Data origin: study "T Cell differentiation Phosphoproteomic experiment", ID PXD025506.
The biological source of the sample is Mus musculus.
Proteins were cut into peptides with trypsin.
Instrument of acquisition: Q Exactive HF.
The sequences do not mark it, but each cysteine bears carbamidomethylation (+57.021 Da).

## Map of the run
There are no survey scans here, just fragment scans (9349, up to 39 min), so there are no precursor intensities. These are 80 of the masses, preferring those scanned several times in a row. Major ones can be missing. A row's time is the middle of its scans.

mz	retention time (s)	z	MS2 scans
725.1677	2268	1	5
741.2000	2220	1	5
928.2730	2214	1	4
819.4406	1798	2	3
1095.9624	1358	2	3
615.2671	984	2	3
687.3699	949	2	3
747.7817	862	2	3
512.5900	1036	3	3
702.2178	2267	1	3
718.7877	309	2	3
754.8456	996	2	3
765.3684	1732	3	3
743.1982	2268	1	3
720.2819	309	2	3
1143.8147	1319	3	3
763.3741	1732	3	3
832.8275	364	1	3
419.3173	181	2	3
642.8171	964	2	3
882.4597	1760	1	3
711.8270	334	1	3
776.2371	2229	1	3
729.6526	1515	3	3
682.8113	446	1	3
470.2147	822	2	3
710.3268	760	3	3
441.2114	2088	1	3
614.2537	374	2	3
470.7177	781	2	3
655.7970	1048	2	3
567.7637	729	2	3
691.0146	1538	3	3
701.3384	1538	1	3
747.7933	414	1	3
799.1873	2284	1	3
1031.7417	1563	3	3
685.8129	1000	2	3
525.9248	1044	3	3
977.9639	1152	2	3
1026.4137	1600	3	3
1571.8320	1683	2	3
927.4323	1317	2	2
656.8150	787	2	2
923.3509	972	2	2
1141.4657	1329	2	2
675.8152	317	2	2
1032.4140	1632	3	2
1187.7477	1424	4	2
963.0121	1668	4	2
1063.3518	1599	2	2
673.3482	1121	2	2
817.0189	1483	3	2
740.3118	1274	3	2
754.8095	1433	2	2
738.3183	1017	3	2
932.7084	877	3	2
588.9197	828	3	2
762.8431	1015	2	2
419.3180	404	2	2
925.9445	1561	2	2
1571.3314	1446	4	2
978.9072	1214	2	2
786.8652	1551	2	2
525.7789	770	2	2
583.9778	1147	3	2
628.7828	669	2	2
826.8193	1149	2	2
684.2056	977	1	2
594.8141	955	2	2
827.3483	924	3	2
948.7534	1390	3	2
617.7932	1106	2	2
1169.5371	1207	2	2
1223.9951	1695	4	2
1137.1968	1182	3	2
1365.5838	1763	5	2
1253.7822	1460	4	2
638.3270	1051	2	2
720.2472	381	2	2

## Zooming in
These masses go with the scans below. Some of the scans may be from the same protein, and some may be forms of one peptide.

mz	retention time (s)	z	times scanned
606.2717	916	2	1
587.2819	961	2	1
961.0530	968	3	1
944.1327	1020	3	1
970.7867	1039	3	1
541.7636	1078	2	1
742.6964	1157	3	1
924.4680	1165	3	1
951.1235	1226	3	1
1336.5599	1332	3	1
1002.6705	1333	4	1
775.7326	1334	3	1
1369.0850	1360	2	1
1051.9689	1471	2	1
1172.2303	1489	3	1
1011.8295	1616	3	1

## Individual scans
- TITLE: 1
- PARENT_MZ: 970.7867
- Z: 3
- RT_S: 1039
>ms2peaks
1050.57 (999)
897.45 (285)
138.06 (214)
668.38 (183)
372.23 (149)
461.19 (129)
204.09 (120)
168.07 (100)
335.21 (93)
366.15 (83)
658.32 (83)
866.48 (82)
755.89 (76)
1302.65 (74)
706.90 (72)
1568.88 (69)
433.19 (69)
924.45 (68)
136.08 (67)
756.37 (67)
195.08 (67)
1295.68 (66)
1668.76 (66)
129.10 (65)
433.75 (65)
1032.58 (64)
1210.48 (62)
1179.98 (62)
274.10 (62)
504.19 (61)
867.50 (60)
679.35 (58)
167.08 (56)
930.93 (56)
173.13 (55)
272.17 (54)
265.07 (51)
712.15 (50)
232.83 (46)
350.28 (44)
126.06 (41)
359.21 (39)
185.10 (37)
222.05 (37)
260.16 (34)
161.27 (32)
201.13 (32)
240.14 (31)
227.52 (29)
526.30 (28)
Candidates, best first: {"AAEEKEPAAPAS[+79.9663]PAPS[+79.9663]PVPSPTPAQPQK": 0.60, "anything else": 0.40}
Fragment assignments:
y1-H2O: 129.10
PAA internal: 240.14
y3: 372.23
y8++: 433.75
PS[+79.9663]PV internal: 461.19
PAS[+79.9663]PA internal: 504.19
b6: 658.32
y6: 668.38
y14-H3PO4++: 706.90
y8: 866.48
b9: 897.45
y10: 1050.57
b14-H3PO4: 1302.65

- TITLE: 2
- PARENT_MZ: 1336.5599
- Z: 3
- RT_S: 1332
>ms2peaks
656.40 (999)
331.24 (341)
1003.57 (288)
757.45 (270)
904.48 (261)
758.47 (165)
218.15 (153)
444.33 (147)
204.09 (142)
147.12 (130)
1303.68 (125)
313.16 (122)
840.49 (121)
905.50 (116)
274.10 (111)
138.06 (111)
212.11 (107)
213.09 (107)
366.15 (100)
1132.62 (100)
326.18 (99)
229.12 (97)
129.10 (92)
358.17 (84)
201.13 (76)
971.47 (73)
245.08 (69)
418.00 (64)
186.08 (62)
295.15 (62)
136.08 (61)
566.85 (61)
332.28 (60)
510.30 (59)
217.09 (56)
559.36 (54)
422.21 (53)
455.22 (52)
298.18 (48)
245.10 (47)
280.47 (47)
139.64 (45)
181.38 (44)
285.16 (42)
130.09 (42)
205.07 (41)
Candidates, best first: {"IDEPNT[+79.9663]PYHNM[+15.9949]IGDDEDAYSDSEGNEVM[+15.9949]TPDILAK": 0.60, "IDEPNTPYHNM[+15.9949]IGDDEDAYS[+79.9663]DSEGNEVM[+15.9949]TPDILAK": 0.20, "IDEPNTPYHNM[+15.9949]IGDDEDAYSDS[+79.9663]EGNEVM[+15.9949]TPDILAK": 0.10}
Fragment assignments for the leading candidate:
y1-H2O: 129.10
y1-NH3: 130.09
Imm-Y: 136.08
y1: 147.12
a2: 201.13
PN internal: 212.11
PD internal: 213.09
SE internal: 217.09
y2: 218.15
b2: 229.12
DE internal: 245.08
PDI internal: 326.18
y3: 331.24
b3: 358.17
y4: 444.33
b4: 455.22
PDILA internal: 510.30
y5: 559.36
y6: 656.40
y7: 757.45
y8: 904.48
y9: 1003.57
y10: 1132.62
y12: 1303.68

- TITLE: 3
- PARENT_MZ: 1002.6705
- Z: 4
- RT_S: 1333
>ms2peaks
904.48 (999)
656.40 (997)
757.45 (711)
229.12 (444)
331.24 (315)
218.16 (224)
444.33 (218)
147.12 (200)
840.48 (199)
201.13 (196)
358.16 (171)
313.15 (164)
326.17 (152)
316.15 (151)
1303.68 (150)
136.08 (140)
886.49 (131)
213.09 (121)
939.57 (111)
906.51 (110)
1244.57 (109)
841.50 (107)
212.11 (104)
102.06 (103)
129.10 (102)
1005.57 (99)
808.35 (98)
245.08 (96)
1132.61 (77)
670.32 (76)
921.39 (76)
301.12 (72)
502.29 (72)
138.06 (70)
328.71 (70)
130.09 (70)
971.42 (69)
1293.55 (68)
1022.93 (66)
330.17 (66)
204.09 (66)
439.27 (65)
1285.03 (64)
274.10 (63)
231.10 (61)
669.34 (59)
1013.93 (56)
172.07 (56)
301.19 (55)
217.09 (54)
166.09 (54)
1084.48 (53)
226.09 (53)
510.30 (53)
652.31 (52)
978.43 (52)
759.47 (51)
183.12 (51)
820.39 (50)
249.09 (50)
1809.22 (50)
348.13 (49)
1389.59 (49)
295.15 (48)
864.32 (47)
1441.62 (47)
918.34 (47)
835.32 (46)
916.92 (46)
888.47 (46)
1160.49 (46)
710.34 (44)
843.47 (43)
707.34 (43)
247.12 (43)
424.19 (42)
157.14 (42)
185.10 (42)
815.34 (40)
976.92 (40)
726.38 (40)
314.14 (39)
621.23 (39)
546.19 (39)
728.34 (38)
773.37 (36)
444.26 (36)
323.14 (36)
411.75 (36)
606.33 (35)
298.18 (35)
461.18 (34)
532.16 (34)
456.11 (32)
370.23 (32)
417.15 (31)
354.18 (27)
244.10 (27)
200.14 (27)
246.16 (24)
Candidates, best first: {"IDEPNT[+79.9663]PYHNM[+15.9949]IGDDEDAYSDSEGNEVM[+15.9949]TPDILAK": 0.45, "IDEPNTPYHNM[+15.9949]IGDDEDAYS[+79.9663]DSEGNEVM[+15.9949]TPDILAK": 0.20, "IDEPNTPYHNM[+15.9949]IGDDEDAYSDS[+79.9663]EGNEVM[+15.9949]TPDILAK": 0.10, "IDEPNTPY[+79.9663]HNM[+15.9949]IGDDEDAYSDSEGNEVM[+15.9949]TPDILAK": 0.05, "anything else": 0.20}
Fragment assignments for the leading candidate:
Imm-E: 102.06
y1-NH3: 130.09
Imm-Y: 136.08
y1: 147.12
GN internal: 172.07
a2: 201.13
y2: 218.16
b2: 229.12
M[+15.9949]T internal: 249.09
TPD internal: 314.14
PDI internal: 326.17
y6++: 328.71
a3: 330.17
y3: 331.24
b3: 358.16
y9++: 502.29
y6: 656.40
y7: 757.45
y8-H2O: 886.49
y8: 904.48
y10: 1132.61

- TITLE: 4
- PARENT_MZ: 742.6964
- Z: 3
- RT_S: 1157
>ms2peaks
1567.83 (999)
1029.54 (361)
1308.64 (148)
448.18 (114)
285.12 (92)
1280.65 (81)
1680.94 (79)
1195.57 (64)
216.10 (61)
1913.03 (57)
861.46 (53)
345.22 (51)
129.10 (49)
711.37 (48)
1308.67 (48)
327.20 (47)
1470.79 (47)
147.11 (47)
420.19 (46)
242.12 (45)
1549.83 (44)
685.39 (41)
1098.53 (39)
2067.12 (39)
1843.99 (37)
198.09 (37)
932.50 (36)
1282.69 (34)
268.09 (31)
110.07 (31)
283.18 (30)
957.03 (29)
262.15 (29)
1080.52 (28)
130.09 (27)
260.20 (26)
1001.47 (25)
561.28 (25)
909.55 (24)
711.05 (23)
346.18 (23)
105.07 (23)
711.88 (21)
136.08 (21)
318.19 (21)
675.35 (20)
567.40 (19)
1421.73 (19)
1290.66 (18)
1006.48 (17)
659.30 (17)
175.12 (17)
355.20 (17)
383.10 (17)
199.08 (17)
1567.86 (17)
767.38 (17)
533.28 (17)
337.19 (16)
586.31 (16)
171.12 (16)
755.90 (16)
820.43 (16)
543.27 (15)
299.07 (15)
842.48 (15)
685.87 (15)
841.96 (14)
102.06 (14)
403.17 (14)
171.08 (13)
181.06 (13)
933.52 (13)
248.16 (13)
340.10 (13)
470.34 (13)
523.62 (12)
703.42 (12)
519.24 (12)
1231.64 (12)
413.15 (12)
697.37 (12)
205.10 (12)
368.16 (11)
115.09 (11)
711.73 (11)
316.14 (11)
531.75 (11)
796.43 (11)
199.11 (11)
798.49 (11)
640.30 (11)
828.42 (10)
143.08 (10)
Candidates, best first: {"SQS[+79.9663]YIPTSGCRPSTGPPLIK": 0.85, "anything else": 0.15}
Fragment assignments:
y1-H2O: 129.10
y1-NH3: 130.09
Imm-Y: 136.08
y1: 147.11
PT-CO internal: 171.12
b2-H2O: 198.09
b2-NH3: 199.08
PT internal: 199.11
b2: 216.10
y2: 260.20
b3-H3PO4: 285.12
b3: 383.10
b4-H3PO4: 448.18
y4: 470.34
y5: 567.40
PTSGCR internal: 659.30
y9: 909.55
y18-H3PO4++: 957.03
y12: 1282.69
y14: 1470.79
y15-H2O: 1549.83
y15: 1567.83
y16: 1680.94
y17: 1843.99
y18-H3PO4: 1913.03

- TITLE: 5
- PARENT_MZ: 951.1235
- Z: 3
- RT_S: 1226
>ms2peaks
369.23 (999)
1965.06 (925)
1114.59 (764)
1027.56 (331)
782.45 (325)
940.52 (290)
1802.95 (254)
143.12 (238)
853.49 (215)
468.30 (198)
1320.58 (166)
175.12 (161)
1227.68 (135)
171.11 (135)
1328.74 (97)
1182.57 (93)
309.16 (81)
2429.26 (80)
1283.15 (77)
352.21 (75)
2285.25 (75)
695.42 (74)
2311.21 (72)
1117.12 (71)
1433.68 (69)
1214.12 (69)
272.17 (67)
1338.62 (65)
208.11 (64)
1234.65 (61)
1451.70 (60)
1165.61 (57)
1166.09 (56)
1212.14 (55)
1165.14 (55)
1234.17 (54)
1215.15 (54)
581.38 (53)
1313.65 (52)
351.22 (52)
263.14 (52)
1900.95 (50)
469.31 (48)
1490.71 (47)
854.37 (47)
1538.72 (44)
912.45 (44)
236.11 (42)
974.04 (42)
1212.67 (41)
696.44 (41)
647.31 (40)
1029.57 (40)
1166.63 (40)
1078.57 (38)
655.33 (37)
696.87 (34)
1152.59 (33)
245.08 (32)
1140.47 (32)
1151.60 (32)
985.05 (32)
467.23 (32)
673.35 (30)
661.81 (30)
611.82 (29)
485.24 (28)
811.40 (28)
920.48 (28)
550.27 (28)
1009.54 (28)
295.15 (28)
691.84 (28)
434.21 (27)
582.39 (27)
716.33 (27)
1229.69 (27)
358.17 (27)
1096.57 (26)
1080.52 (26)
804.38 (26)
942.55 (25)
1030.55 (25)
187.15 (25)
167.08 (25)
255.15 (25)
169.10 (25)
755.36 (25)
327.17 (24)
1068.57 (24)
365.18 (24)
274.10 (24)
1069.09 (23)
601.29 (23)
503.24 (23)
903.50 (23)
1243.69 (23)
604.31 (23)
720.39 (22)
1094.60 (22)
Candidates, best first: {"AVSS[+79.9663]PPTSPRPGS[+79.9663]AATISSSASNIVPPR": 0.55, "AVSS[+79.9663]PPTS[+79.9663]PRPGSAATISSSASNIVPPR": 0.20, "AVS[+79.9663]SPPTSPRPGS[+79.9663]AATISSSASNIVPPR": 0.10, "anything else": 0.15}
Fragment assignments for the leading candidate:
a2: 143.12
b2: 171.11
y1: 175.12
y2-NH3: 255.15
y2: 272.17
b4-H3PO4: 327.17
y3: 369.23
y4: 468.30
y5: 581.38
y6: 695.42
y7: 782.45
y8: 853.49
y9: 940.52
y20-H3PO4++: 974.04
y10-H2O: 1009.54
y10: 1027.56
y11-H2O: 1096.57
y11: 1114.59
y24-H3PO4++: 1165.14
y24++: 1214.12
y12: 1227.68
y13: 1328.74

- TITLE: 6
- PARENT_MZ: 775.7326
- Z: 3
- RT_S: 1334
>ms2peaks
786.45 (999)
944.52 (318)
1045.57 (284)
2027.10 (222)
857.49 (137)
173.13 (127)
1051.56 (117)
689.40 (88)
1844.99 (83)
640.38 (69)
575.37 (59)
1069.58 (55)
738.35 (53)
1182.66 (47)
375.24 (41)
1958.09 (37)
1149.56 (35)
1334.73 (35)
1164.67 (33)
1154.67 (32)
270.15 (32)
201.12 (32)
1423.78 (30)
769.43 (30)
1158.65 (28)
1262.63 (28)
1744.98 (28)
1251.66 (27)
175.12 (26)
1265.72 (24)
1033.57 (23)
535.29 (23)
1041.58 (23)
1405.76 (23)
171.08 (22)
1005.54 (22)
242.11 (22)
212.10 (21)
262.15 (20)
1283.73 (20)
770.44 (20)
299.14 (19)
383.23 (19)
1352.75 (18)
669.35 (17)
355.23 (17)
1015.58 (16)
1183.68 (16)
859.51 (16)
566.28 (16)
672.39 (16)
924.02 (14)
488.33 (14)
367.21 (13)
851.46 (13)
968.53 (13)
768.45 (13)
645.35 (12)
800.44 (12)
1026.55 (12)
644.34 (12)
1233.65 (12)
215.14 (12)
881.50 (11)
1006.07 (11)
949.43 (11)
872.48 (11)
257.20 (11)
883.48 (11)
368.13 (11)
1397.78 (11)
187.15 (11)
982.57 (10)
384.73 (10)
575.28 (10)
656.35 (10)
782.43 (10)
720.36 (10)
Candidates, best first: {"SIS[+79.9663]LTRPGSSTLTSAPNSILSR": 0.90}
Fragment assignments:
a2: 173.13
y1: 175.12
b2: 201.12
PN internal: 212.10
PGS internal: 242.11
y2: 262.15
b3-H3PO4: 270.15
PNS internal: 299.14
y3: 375.24
b4-H3PO4: 383.23
y7-H2O++: 384.73
b11-H3PO4++: 535.29
b11-H2O++: 575.28
b6-H3PO4: 640.38
y6: 689.40
b6: 738.35
y7-H2O: 768.45
y7-NH3: 769.43
y7: 786.45
y8: 857.49
y17++: 872.48
b9-H3PO4: 881.50
y9: 944.52
b10-H3PO4: 968.53
y10: 1045.57
b11-H3PO4: 1069.58
y11: 1158.65
b12-H3PO4: 1182.66
b12-H2O: 1262.63
y18: 1844.99
y19: 1958.09
y20-H3PO4: 2027.10

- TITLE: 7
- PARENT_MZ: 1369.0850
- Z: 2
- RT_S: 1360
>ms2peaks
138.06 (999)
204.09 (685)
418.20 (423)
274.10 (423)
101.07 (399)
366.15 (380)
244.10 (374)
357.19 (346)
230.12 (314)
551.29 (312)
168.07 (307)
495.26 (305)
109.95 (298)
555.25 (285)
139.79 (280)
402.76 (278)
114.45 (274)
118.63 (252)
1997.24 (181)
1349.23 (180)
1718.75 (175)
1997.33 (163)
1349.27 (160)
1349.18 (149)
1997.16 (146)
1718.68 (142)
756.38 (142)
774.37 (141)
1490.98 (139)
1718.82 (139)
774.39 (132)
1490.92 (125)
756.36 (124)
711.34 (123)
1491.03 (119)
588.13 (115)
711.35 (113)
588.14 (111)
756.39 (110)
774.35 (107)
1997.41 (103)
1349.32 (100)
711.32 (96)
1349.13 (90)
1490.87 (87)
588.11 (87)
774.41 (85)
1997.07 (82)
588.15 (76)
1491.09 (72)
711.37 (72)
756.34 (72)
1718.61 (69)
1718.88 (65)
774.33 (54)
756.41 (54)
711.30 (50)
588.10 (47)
Candidates, best first: {"TTQSLQDFPVADS[+79.9663]EEEAEEEFQK": 0.60, "anything else": 0.40}
Fragment assignments:
b4: 418.20
y4: 551.29
b7-H2O: 756.36
b7: 774.37
y15-H3PO4: 1718.75

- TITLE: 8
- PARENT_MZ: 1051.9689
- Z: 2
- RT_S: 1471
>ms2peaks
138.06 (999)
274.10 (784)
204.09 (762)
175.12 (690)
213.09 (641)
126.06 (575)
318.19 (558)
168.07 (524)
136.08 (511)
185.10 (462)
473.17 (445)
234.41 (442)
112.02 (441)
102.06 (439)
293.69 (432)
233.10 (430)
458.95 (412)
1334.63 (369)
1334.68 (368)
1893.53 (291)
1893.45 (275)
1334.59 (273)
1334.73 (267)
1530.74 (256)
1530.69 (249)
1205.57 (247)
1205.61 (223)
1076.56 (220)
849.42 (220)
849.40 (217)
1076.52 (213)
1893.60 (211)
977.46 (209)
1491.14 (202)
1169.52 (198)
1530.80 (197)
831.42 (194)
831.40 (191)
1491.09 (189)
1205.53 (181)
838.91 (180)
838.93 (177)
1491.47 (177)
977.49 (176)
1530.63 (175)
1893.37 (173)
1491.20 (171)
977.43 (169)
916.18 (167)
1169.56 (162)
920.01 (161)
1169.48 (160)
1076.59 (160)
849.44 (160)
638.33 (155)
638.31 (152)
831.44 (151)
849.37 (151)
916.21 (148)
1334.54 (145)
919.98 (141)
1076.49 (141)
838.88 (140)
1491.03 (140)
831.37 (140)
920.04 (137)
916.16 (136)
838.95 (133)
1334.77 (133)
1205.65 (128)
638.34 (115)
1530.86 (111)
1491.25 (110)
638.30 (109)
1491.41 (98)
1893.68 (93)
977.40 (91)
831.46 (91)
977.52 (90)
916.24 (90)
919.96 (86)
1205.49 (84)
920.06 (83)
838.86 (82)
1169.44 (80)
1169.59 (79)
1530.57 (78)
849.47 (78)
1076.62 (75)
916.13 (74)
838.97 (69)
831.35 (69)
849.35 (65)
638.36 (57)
Candidates, best first: {"IS[+79.9663]YPDLEEVQTLDDTER": 0.50, "ISY[+79.9663]PDLEEVQTLDDTER": 0.35, "anything else": 0.15}
Fragment assignments for the leading candidate:
Imm-E: 102.06
Imm-Y: 136.08
y1: 175.12
y7-H2O: 831.37
y7: 849.40
y8: 977.46
y9: 1076.52
y10: 1205.57
y11: 1334.59

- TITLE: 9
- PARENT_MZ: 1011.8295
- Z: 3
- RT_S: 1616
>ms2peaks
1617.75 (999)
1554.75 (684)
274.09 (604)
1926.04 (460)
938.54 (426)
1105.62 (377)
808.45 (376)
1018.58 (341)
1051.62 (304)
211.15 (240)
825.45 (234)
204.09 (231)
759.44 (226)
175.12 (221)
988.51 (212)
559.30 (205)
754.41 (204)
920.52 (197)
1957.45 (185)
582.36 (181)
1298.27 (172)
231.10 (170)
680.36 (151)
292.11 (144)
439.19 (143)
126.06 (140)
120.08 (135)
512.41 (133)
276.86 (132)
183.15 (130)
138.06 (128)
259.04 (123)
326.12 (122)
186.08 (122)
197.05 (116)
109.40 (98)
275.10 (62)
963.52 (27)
Candidates, best first: {"LPLTEAELALIAT[+79.9663]PPEDSDM[+15.9949]ASLQQQR": 0.55, "anything else": 0.45}
Fragment assignments:
y1: 175.12
a2: 183.15
b2: 211.15
y4: 559.30
b7: 754.41
b9-H2O: 920.52
b9: 938.54
b10: 1051.62
y14: 1617.75

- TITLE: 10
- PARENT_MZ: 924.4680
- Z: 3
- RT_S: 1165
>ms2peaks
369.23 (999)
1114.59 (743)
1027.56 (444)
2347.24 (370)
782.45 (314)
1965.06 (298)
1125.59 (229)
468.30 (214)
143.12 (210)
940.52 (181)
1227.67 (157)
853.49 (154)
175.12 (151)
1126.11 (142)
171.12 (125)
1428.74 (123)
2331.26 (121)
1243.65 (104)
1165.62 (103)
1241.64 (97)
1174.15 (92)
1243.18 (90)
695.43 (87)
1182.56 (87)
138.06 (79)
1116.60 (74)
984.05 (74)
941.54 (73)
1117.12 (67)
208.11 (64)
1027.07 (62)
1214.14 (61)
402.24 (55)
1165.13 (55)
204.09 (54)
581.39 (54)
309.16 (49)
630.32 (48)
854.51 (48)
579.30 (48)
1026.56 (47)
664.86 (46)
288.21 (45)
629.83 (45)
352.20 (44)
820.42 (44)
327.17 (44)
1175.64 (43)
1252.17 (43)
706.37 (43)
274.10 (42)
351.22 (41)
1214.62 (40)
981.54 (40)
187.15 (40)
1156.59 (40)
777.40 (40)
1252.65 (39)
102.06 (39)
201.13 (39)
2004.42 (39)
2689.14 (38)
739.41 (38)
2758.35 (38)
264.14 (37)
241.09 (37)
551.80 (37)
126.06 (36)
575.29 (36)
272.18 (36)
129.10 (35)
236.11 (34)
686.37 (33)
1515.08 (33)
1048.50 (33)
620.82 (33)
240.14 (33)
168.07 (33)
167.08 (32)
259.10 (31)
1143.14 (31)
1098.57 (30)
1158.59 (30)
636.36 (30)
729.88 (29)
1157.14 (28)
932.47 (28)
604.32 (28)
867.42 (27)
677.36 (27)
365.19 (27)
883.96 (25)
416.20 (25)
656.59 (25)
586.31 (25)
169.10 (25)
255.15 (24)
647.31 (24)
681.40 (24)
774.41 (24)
Candidates, best first: {"AVSS[+79.9663]PPTSPRPGSAATISSSASNIVPPR": 0.80, "AVS[+79.9663]SPPTSPRPGSAATISSSASNIVPPR": 0.20}
Fragment assignments for the leading candidate:
a2: 143.12
b3-H2O: 240.14
y2: 272.18
b4-H3PO4: 327.17
y3-NH3: 352.20
y3: 369.23
y4: 468.30
y13++: 664.86
y6: 695.43
y7: 782.45
y8: 853.49
y9: 940.52
y21++: 1026.56
y10: 1027.56
y11: 1114.59
b12-H3PO4: 1116.60
y23++: 1125.59
y24-H2O++: 1165.13
y24-NH3++: 1165.62
y12: 1227.67
y20: 1965.06
y24: 2347.24

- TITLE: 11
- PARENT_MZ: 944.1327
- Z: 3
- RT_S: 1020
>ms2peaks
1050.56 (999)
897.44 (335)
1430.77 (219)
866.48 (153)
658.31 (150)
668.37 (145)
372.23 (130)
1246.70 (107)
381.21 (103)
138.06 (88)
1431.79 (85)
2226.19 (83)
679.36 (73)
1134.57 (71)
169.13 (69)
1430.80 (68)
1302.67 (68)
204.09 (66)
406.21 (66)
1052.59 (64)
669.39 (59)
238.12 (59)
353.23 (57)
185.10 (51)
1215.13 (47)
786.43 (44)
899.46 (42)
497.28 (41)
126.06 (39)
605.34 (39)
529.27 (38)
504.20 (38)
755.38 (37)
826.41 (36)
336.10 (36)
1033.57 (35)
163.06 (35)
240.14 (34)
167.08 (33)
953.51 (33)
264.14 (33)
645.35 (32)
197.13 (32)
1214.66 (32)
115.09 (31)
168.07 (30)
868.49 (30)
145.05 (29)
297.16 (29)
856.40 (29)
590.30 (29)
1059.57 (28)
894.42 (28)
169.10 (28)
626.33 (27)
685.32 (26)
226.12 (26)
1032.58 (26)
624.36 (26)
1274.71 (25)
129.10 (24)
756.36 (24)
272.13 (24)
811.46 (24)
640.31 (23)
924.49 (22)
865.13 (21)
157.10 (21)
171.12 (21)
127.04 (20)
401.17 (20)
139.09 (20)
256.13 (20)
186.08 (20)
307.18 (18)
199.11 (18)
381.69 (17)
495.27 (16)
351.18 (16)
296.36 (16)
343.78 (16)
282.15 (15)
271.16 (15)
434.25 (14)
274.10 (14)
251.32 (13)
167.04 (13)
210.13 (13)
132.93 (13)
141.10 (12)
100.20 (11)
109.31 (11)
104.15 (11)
Candidates, best first: {"AAEEKEPAAPAS[+79.9663]PAPSPVPSPTPAQPQK": 0.90}
Fragment assignments:
a2: 115.09
y1-H2O: 129.10
PA-CO internal: 141.10
PS-CO internal: 157.10
PS-H2O internal: 167.08
PA internal: 169.10
PV-CO internal: 169.13
PT-CO internal: 171.12
PS internal: 185.10
PV internal: 197.13
PT internal: 199.11
QP internal: 226.12
b5-H2O++: 256.13
b3: 272.13
PAQ internal: 297.16
PAS[+79.9663] internal: 336.10
y3: 372.23
PSPV internal: 381.21
b4: 401.17
b5: 529.27
b6-H2O: 640.31
b6: 658.31
y6: 668.37
b8: 826.41
y8: 866.48
b9: 897.44
y9: 953.51
y10-H2O: 1032.58
y10: 1050.56
b12-H3PO4: 1134.57
y12: 1246.70
b14-H3PO4: 1302.67
y14: 1430.77

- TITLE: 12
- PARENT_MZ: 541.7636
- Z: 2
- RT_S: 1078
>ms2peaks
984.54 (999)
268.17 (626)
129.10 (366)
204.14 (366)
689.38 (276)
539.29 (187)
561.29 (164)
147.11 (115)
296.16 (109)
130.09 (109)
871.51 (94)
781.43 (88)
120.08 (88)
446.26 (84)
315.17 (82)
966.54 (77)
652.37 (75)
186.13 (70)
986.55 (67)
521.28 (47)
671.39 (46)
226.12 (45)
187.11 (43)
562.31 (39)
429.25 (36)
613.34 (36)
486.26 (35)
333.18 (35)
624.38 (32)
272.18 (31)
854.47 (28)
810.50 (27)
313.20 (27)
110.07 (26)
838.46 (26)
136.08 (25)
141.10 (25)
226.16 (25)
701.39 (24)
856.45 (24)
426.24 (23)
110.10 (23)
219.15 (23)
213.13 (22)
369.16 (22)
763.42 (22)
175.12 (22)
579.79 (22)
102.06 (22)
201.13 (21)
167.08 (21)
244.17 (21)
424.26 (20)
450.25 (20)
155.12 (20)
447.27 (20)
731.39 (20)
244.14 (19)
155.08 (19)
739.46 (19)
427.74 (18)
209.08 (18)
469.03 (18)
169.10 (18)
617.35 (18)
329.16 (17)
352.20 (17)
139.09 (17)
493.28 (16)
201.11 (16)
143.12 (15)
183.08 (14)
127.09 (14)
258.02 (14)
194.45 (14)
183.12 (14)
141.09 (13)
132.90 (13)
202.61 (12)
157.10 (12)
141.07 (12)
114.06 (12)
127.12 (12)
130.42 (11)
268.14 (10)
Candidates, best first: {"[+42.0106]-AS[+79.9663]LKDLEGK": 0.99}
Fragment assignments:
Imm-E: 102.06
b1: 114.06
y1-H2O: 129.10
y1-NH3: 130.09
y1: 147.11
b2-H3PO4: 183.08
y2-NH3: 187.11
y2: 204.14
b3-H3PO4: 296.16
y3-H2O: 315.17
y3: 333.18
b4-H3PO4: 424.26
y4: 446.26
b5-H3PO4: 539.29
y5: 561.29
b6-H3PO4: 652.37
y6-H2O: 671.39
y6: 689.38
y8-H3PO4: 871.51

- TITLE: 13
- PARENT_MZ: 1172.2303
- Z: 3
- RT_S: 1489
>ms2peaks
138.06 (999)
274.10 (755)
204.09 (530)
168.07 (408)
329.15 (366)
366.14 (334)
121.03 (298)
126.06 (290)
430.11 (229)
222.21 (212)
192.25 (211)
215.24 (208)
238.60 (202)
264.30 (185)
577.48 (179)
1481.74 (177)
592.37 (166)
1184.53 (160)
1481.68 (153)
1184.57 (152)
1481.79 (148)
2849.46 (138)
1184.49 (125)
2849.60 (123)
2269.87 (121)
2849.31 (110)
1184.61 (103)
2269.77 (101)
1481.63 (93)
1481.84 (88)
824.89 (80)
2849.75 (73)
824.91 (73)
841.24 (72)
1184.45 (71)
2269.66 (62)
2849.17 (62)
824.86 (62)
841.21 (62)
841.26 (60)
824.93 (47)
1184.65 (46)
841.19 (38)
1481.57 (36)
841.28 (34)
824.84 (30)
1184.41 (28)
Candidates, best first: unassigned

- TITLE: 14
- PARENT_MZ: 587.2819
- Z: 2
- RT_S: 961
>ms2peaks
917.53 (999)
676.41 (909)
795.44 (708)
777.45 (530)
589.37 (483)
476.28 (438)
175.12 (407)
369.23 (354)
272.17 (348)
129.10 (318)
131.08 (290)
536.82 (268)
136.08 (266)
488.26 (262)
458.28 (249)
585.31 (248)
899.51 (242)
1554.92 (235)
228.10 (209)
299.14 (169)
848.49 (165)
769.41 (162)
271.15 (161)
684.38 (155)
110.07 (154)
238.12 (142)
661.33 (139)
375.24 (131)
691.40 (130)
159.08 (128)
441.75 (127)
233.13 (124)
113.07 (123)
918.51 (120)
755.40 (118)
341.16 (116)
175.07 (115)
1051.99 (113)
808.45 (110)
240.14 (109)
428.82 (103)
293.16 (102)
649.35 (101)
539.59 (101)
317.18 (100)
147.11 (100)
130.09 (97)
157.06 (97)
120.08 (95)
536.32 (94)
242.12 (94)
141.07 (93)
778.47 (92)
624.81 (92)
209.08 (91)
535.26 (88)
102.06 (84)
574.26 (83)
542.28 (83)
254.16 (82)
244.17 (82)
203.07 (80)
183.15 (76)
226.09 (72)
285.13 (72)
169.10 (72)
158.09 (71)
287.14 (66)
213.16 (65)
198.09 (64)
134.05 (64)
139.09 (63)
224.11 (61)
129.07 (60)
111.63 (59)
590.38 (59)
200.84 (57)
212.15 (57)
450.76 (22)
Candidates, best first: {"SAS[+79.9663]ATSLTLSR": 0.95}
Fragment assignments:
a2: 131.08
b2-H2O: 141.07
y1-NH3: 158.09
b2: 159.08
y1: 175.12
b3-H3PO4: 228.10
b4-H3PO4: 299.14
y3: 375.24
y4: 476.28
y10-NH3++: 535.26
y5: 589.37
y6: 676.41
y8: 848.49

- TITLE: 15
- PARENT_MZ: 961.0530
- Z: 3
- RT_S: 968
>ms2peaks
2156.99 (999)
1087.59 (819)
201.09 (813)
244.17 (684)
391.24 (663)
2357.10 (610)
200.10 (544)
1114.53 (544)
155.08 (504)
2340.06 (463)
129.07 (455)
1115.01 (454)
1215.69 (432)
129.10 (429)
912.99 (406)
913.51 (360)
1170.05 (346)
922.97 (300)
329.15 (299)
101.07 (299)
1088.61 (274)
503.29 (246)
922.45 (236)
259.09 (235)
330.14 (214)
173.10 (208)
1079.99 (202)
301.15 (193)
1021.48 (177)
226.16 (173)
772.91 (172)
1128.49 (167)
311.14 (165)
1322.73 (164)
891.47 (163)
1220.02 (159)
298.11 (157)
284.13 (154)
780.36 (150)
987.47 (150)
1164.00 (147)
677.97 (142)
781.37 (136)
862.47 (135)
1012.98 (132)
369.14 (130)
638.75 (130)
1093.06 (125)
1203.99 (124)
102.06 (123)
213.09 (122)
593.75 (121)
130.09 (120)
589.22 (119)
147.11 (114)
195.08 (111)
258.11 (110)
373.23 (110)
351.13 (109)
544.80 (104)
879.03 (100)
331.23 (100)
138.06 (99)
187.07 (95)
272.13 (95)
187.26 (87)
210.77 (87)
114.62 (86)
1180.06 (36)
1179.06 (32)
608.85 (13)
Candidates, best first: {"GAAEEADS[+79.9663]EDS[+79.9663]DAEEKPVKQEDFPK": 0.90}
Fragment assignments:
a2: 101.07
Imm-E: 102.06
b2: 129.07
y1-H2O: 129.10
y1-NH3: 130.09
y1: 147.11
b3: 200.10
y2-H2O: 226.16
y2: 244.17
a4: 301.15
b4-H2O: 311.14
b4: 329.15
y3: 391.24
y13++: 772.91
y7: 891.47
y16-H3PO4++: 922.45
y9: 1087.59
y20-NH3++: 1203.99
y10: 1215.69

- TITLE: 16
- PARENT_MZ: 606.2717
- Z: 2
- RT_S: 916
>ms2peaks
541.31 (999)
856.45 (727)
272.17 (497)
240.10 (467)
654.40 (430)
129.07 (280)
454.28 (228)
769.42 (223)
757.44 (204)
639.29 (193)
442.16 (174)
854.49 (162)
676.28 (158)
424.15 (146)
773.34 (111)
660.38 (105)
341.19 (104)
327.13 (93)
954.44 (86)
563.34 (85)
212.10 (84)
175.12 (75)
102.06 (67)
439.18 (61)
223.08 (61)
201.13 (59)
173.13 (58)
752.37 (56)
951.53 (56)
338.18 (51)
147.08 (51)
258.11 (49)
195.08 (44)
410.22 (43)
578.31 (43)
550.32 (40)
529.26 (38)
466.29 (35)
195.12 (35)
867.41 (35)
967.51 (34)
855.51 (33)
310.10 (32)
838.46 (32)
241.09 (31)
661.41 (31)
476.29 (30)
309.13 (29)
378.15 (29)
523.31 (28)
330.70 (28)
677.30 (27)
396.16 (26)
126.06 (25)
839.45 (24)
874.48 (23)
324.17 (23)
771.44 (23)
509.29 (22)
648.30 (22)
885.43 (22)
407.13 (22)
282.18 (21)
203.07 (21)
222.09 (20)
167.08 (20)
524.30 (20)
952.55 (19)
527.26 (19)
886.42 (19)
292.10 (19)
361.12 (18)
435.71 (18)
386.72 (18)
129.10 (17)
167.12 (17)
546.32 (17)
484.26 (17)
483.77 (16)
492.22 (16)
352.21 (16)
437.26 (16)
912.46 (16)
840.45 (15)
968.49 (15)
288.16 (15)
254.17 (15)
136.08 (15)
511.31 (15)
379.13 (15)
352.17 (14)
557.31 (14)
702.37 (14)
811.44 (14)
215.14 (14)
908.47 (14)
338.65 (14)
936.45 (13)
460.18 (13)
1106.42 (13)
Candidates, best first: {"EQSDISIS[+79.9663]PR": 0.99}
Fragment assignments:
a1: 102.06
y1: 175.12
IS internal: 201.13
b2-H2O: 240.10
b2-NH3: 241.09
y2-H2O: 254.17
b2: 258.11
y2: 272.17
b3-H2O: 327.13
y3-H3PO4: 341.19
b4-H2O: 442.16
y4-H3PO4: 454.28
b4: 460.18
y5-H3PO4: 541.31
y5: 639.29
y6-H3PO4: 654.40
y6: 752.37
y7-H3PO4: 769.42
y8-H3PO4: 856.45
y7: 867.41
y8: 954.44

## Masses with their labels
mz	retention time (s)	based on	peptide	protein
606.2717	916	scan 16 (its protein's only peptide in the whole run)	EQSDISIS[+79.9663]PR	Rsrc2 (rests on one peptide)
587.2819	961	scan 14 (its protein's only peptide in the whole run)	SAS[+79.9663]ATSLTLSR	Atg16l2 (rests on one peptide)
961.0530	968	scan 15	GAAEEADS[+79.9663]EDS[+79.9663]DAEEKPVKQEDFPK	Tfip11
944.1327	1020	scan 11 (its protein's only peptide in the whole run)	AAEEKEPAAPAS[+79.9663]PAPSPVPSPTPAQPQK	Map7d1 (rests on one peptide)
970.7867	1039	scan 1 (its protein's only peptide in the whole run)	AAEEKEPAAPAS[+79.9663]PAPS[+79.9663]PVPSPTPAQPQK (uncertain)	Map7d1, if the peptide is right (rests on one peptide)
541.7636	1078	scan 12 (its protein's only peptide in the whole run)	[+42.0106]-AS[+79.9663]LKDLEGK	Fabp5 (rests on one peptide)
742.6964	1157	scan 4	SQS[+79.9663]YIPTSGCRPSTGPPLIK	Plekha2
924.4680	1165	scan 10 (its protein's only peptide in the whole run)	AVSS[+79.9663]PPTSPRPGSAATISSSASNIVPPR (site uncertain)	Srp72 (rests on one peptide)
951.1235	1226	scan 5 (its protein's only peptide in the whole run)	AVSS[+79.9663]PPTSPRPGS[+79.9663]AATISSSASNIVPPR (site uncertain)	Srp72 (rests on one peptide)
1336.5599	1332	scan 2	IDEPNT[+79.9663]PYHNM[+15.9949]IGDDEDAYSDSEGNEVM[+15.9949]TPDILAK (site uncertain)	Ppp1r2
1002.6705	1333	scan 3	IDEPNT[+79.9663]PYHNM[+15.9949]IGDDEDAYSDSEGNEVM[+15.9949]TPDILAK (site uncertain)	Ppp1r2
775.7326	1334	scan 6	SIS[+79.9663]LTRPGSSTLTSAPNSILSR	Plekha2
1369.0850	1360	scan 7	TTQSLQDFPVADS[+79.9663]EEEAEEEFQK (uncertain)	Tfip11, if the peptide is right
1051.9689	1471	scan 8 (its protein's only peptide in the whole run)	IS[+79.9663]YPDLEEVQTLDDTER (site uncertain)	Dut (rests on one peptide)
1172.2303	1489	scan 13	unlabelled	-
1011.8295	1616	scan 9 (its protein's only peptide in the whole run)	LPLTEAELALIAT[+79.9663]PPEDSDM[+15.9949]ASLQQQR (uncertain)	Plin3, if the peptide is right (rests on one peptide)

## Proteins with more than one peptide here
- Scans 4 and 6: 2 peptides of Pleckstrin homology domain-containing family A member 2 (Plekha2, Q9ERS5). These scans cover residues 182-201 and 312-333 of its 425 residues.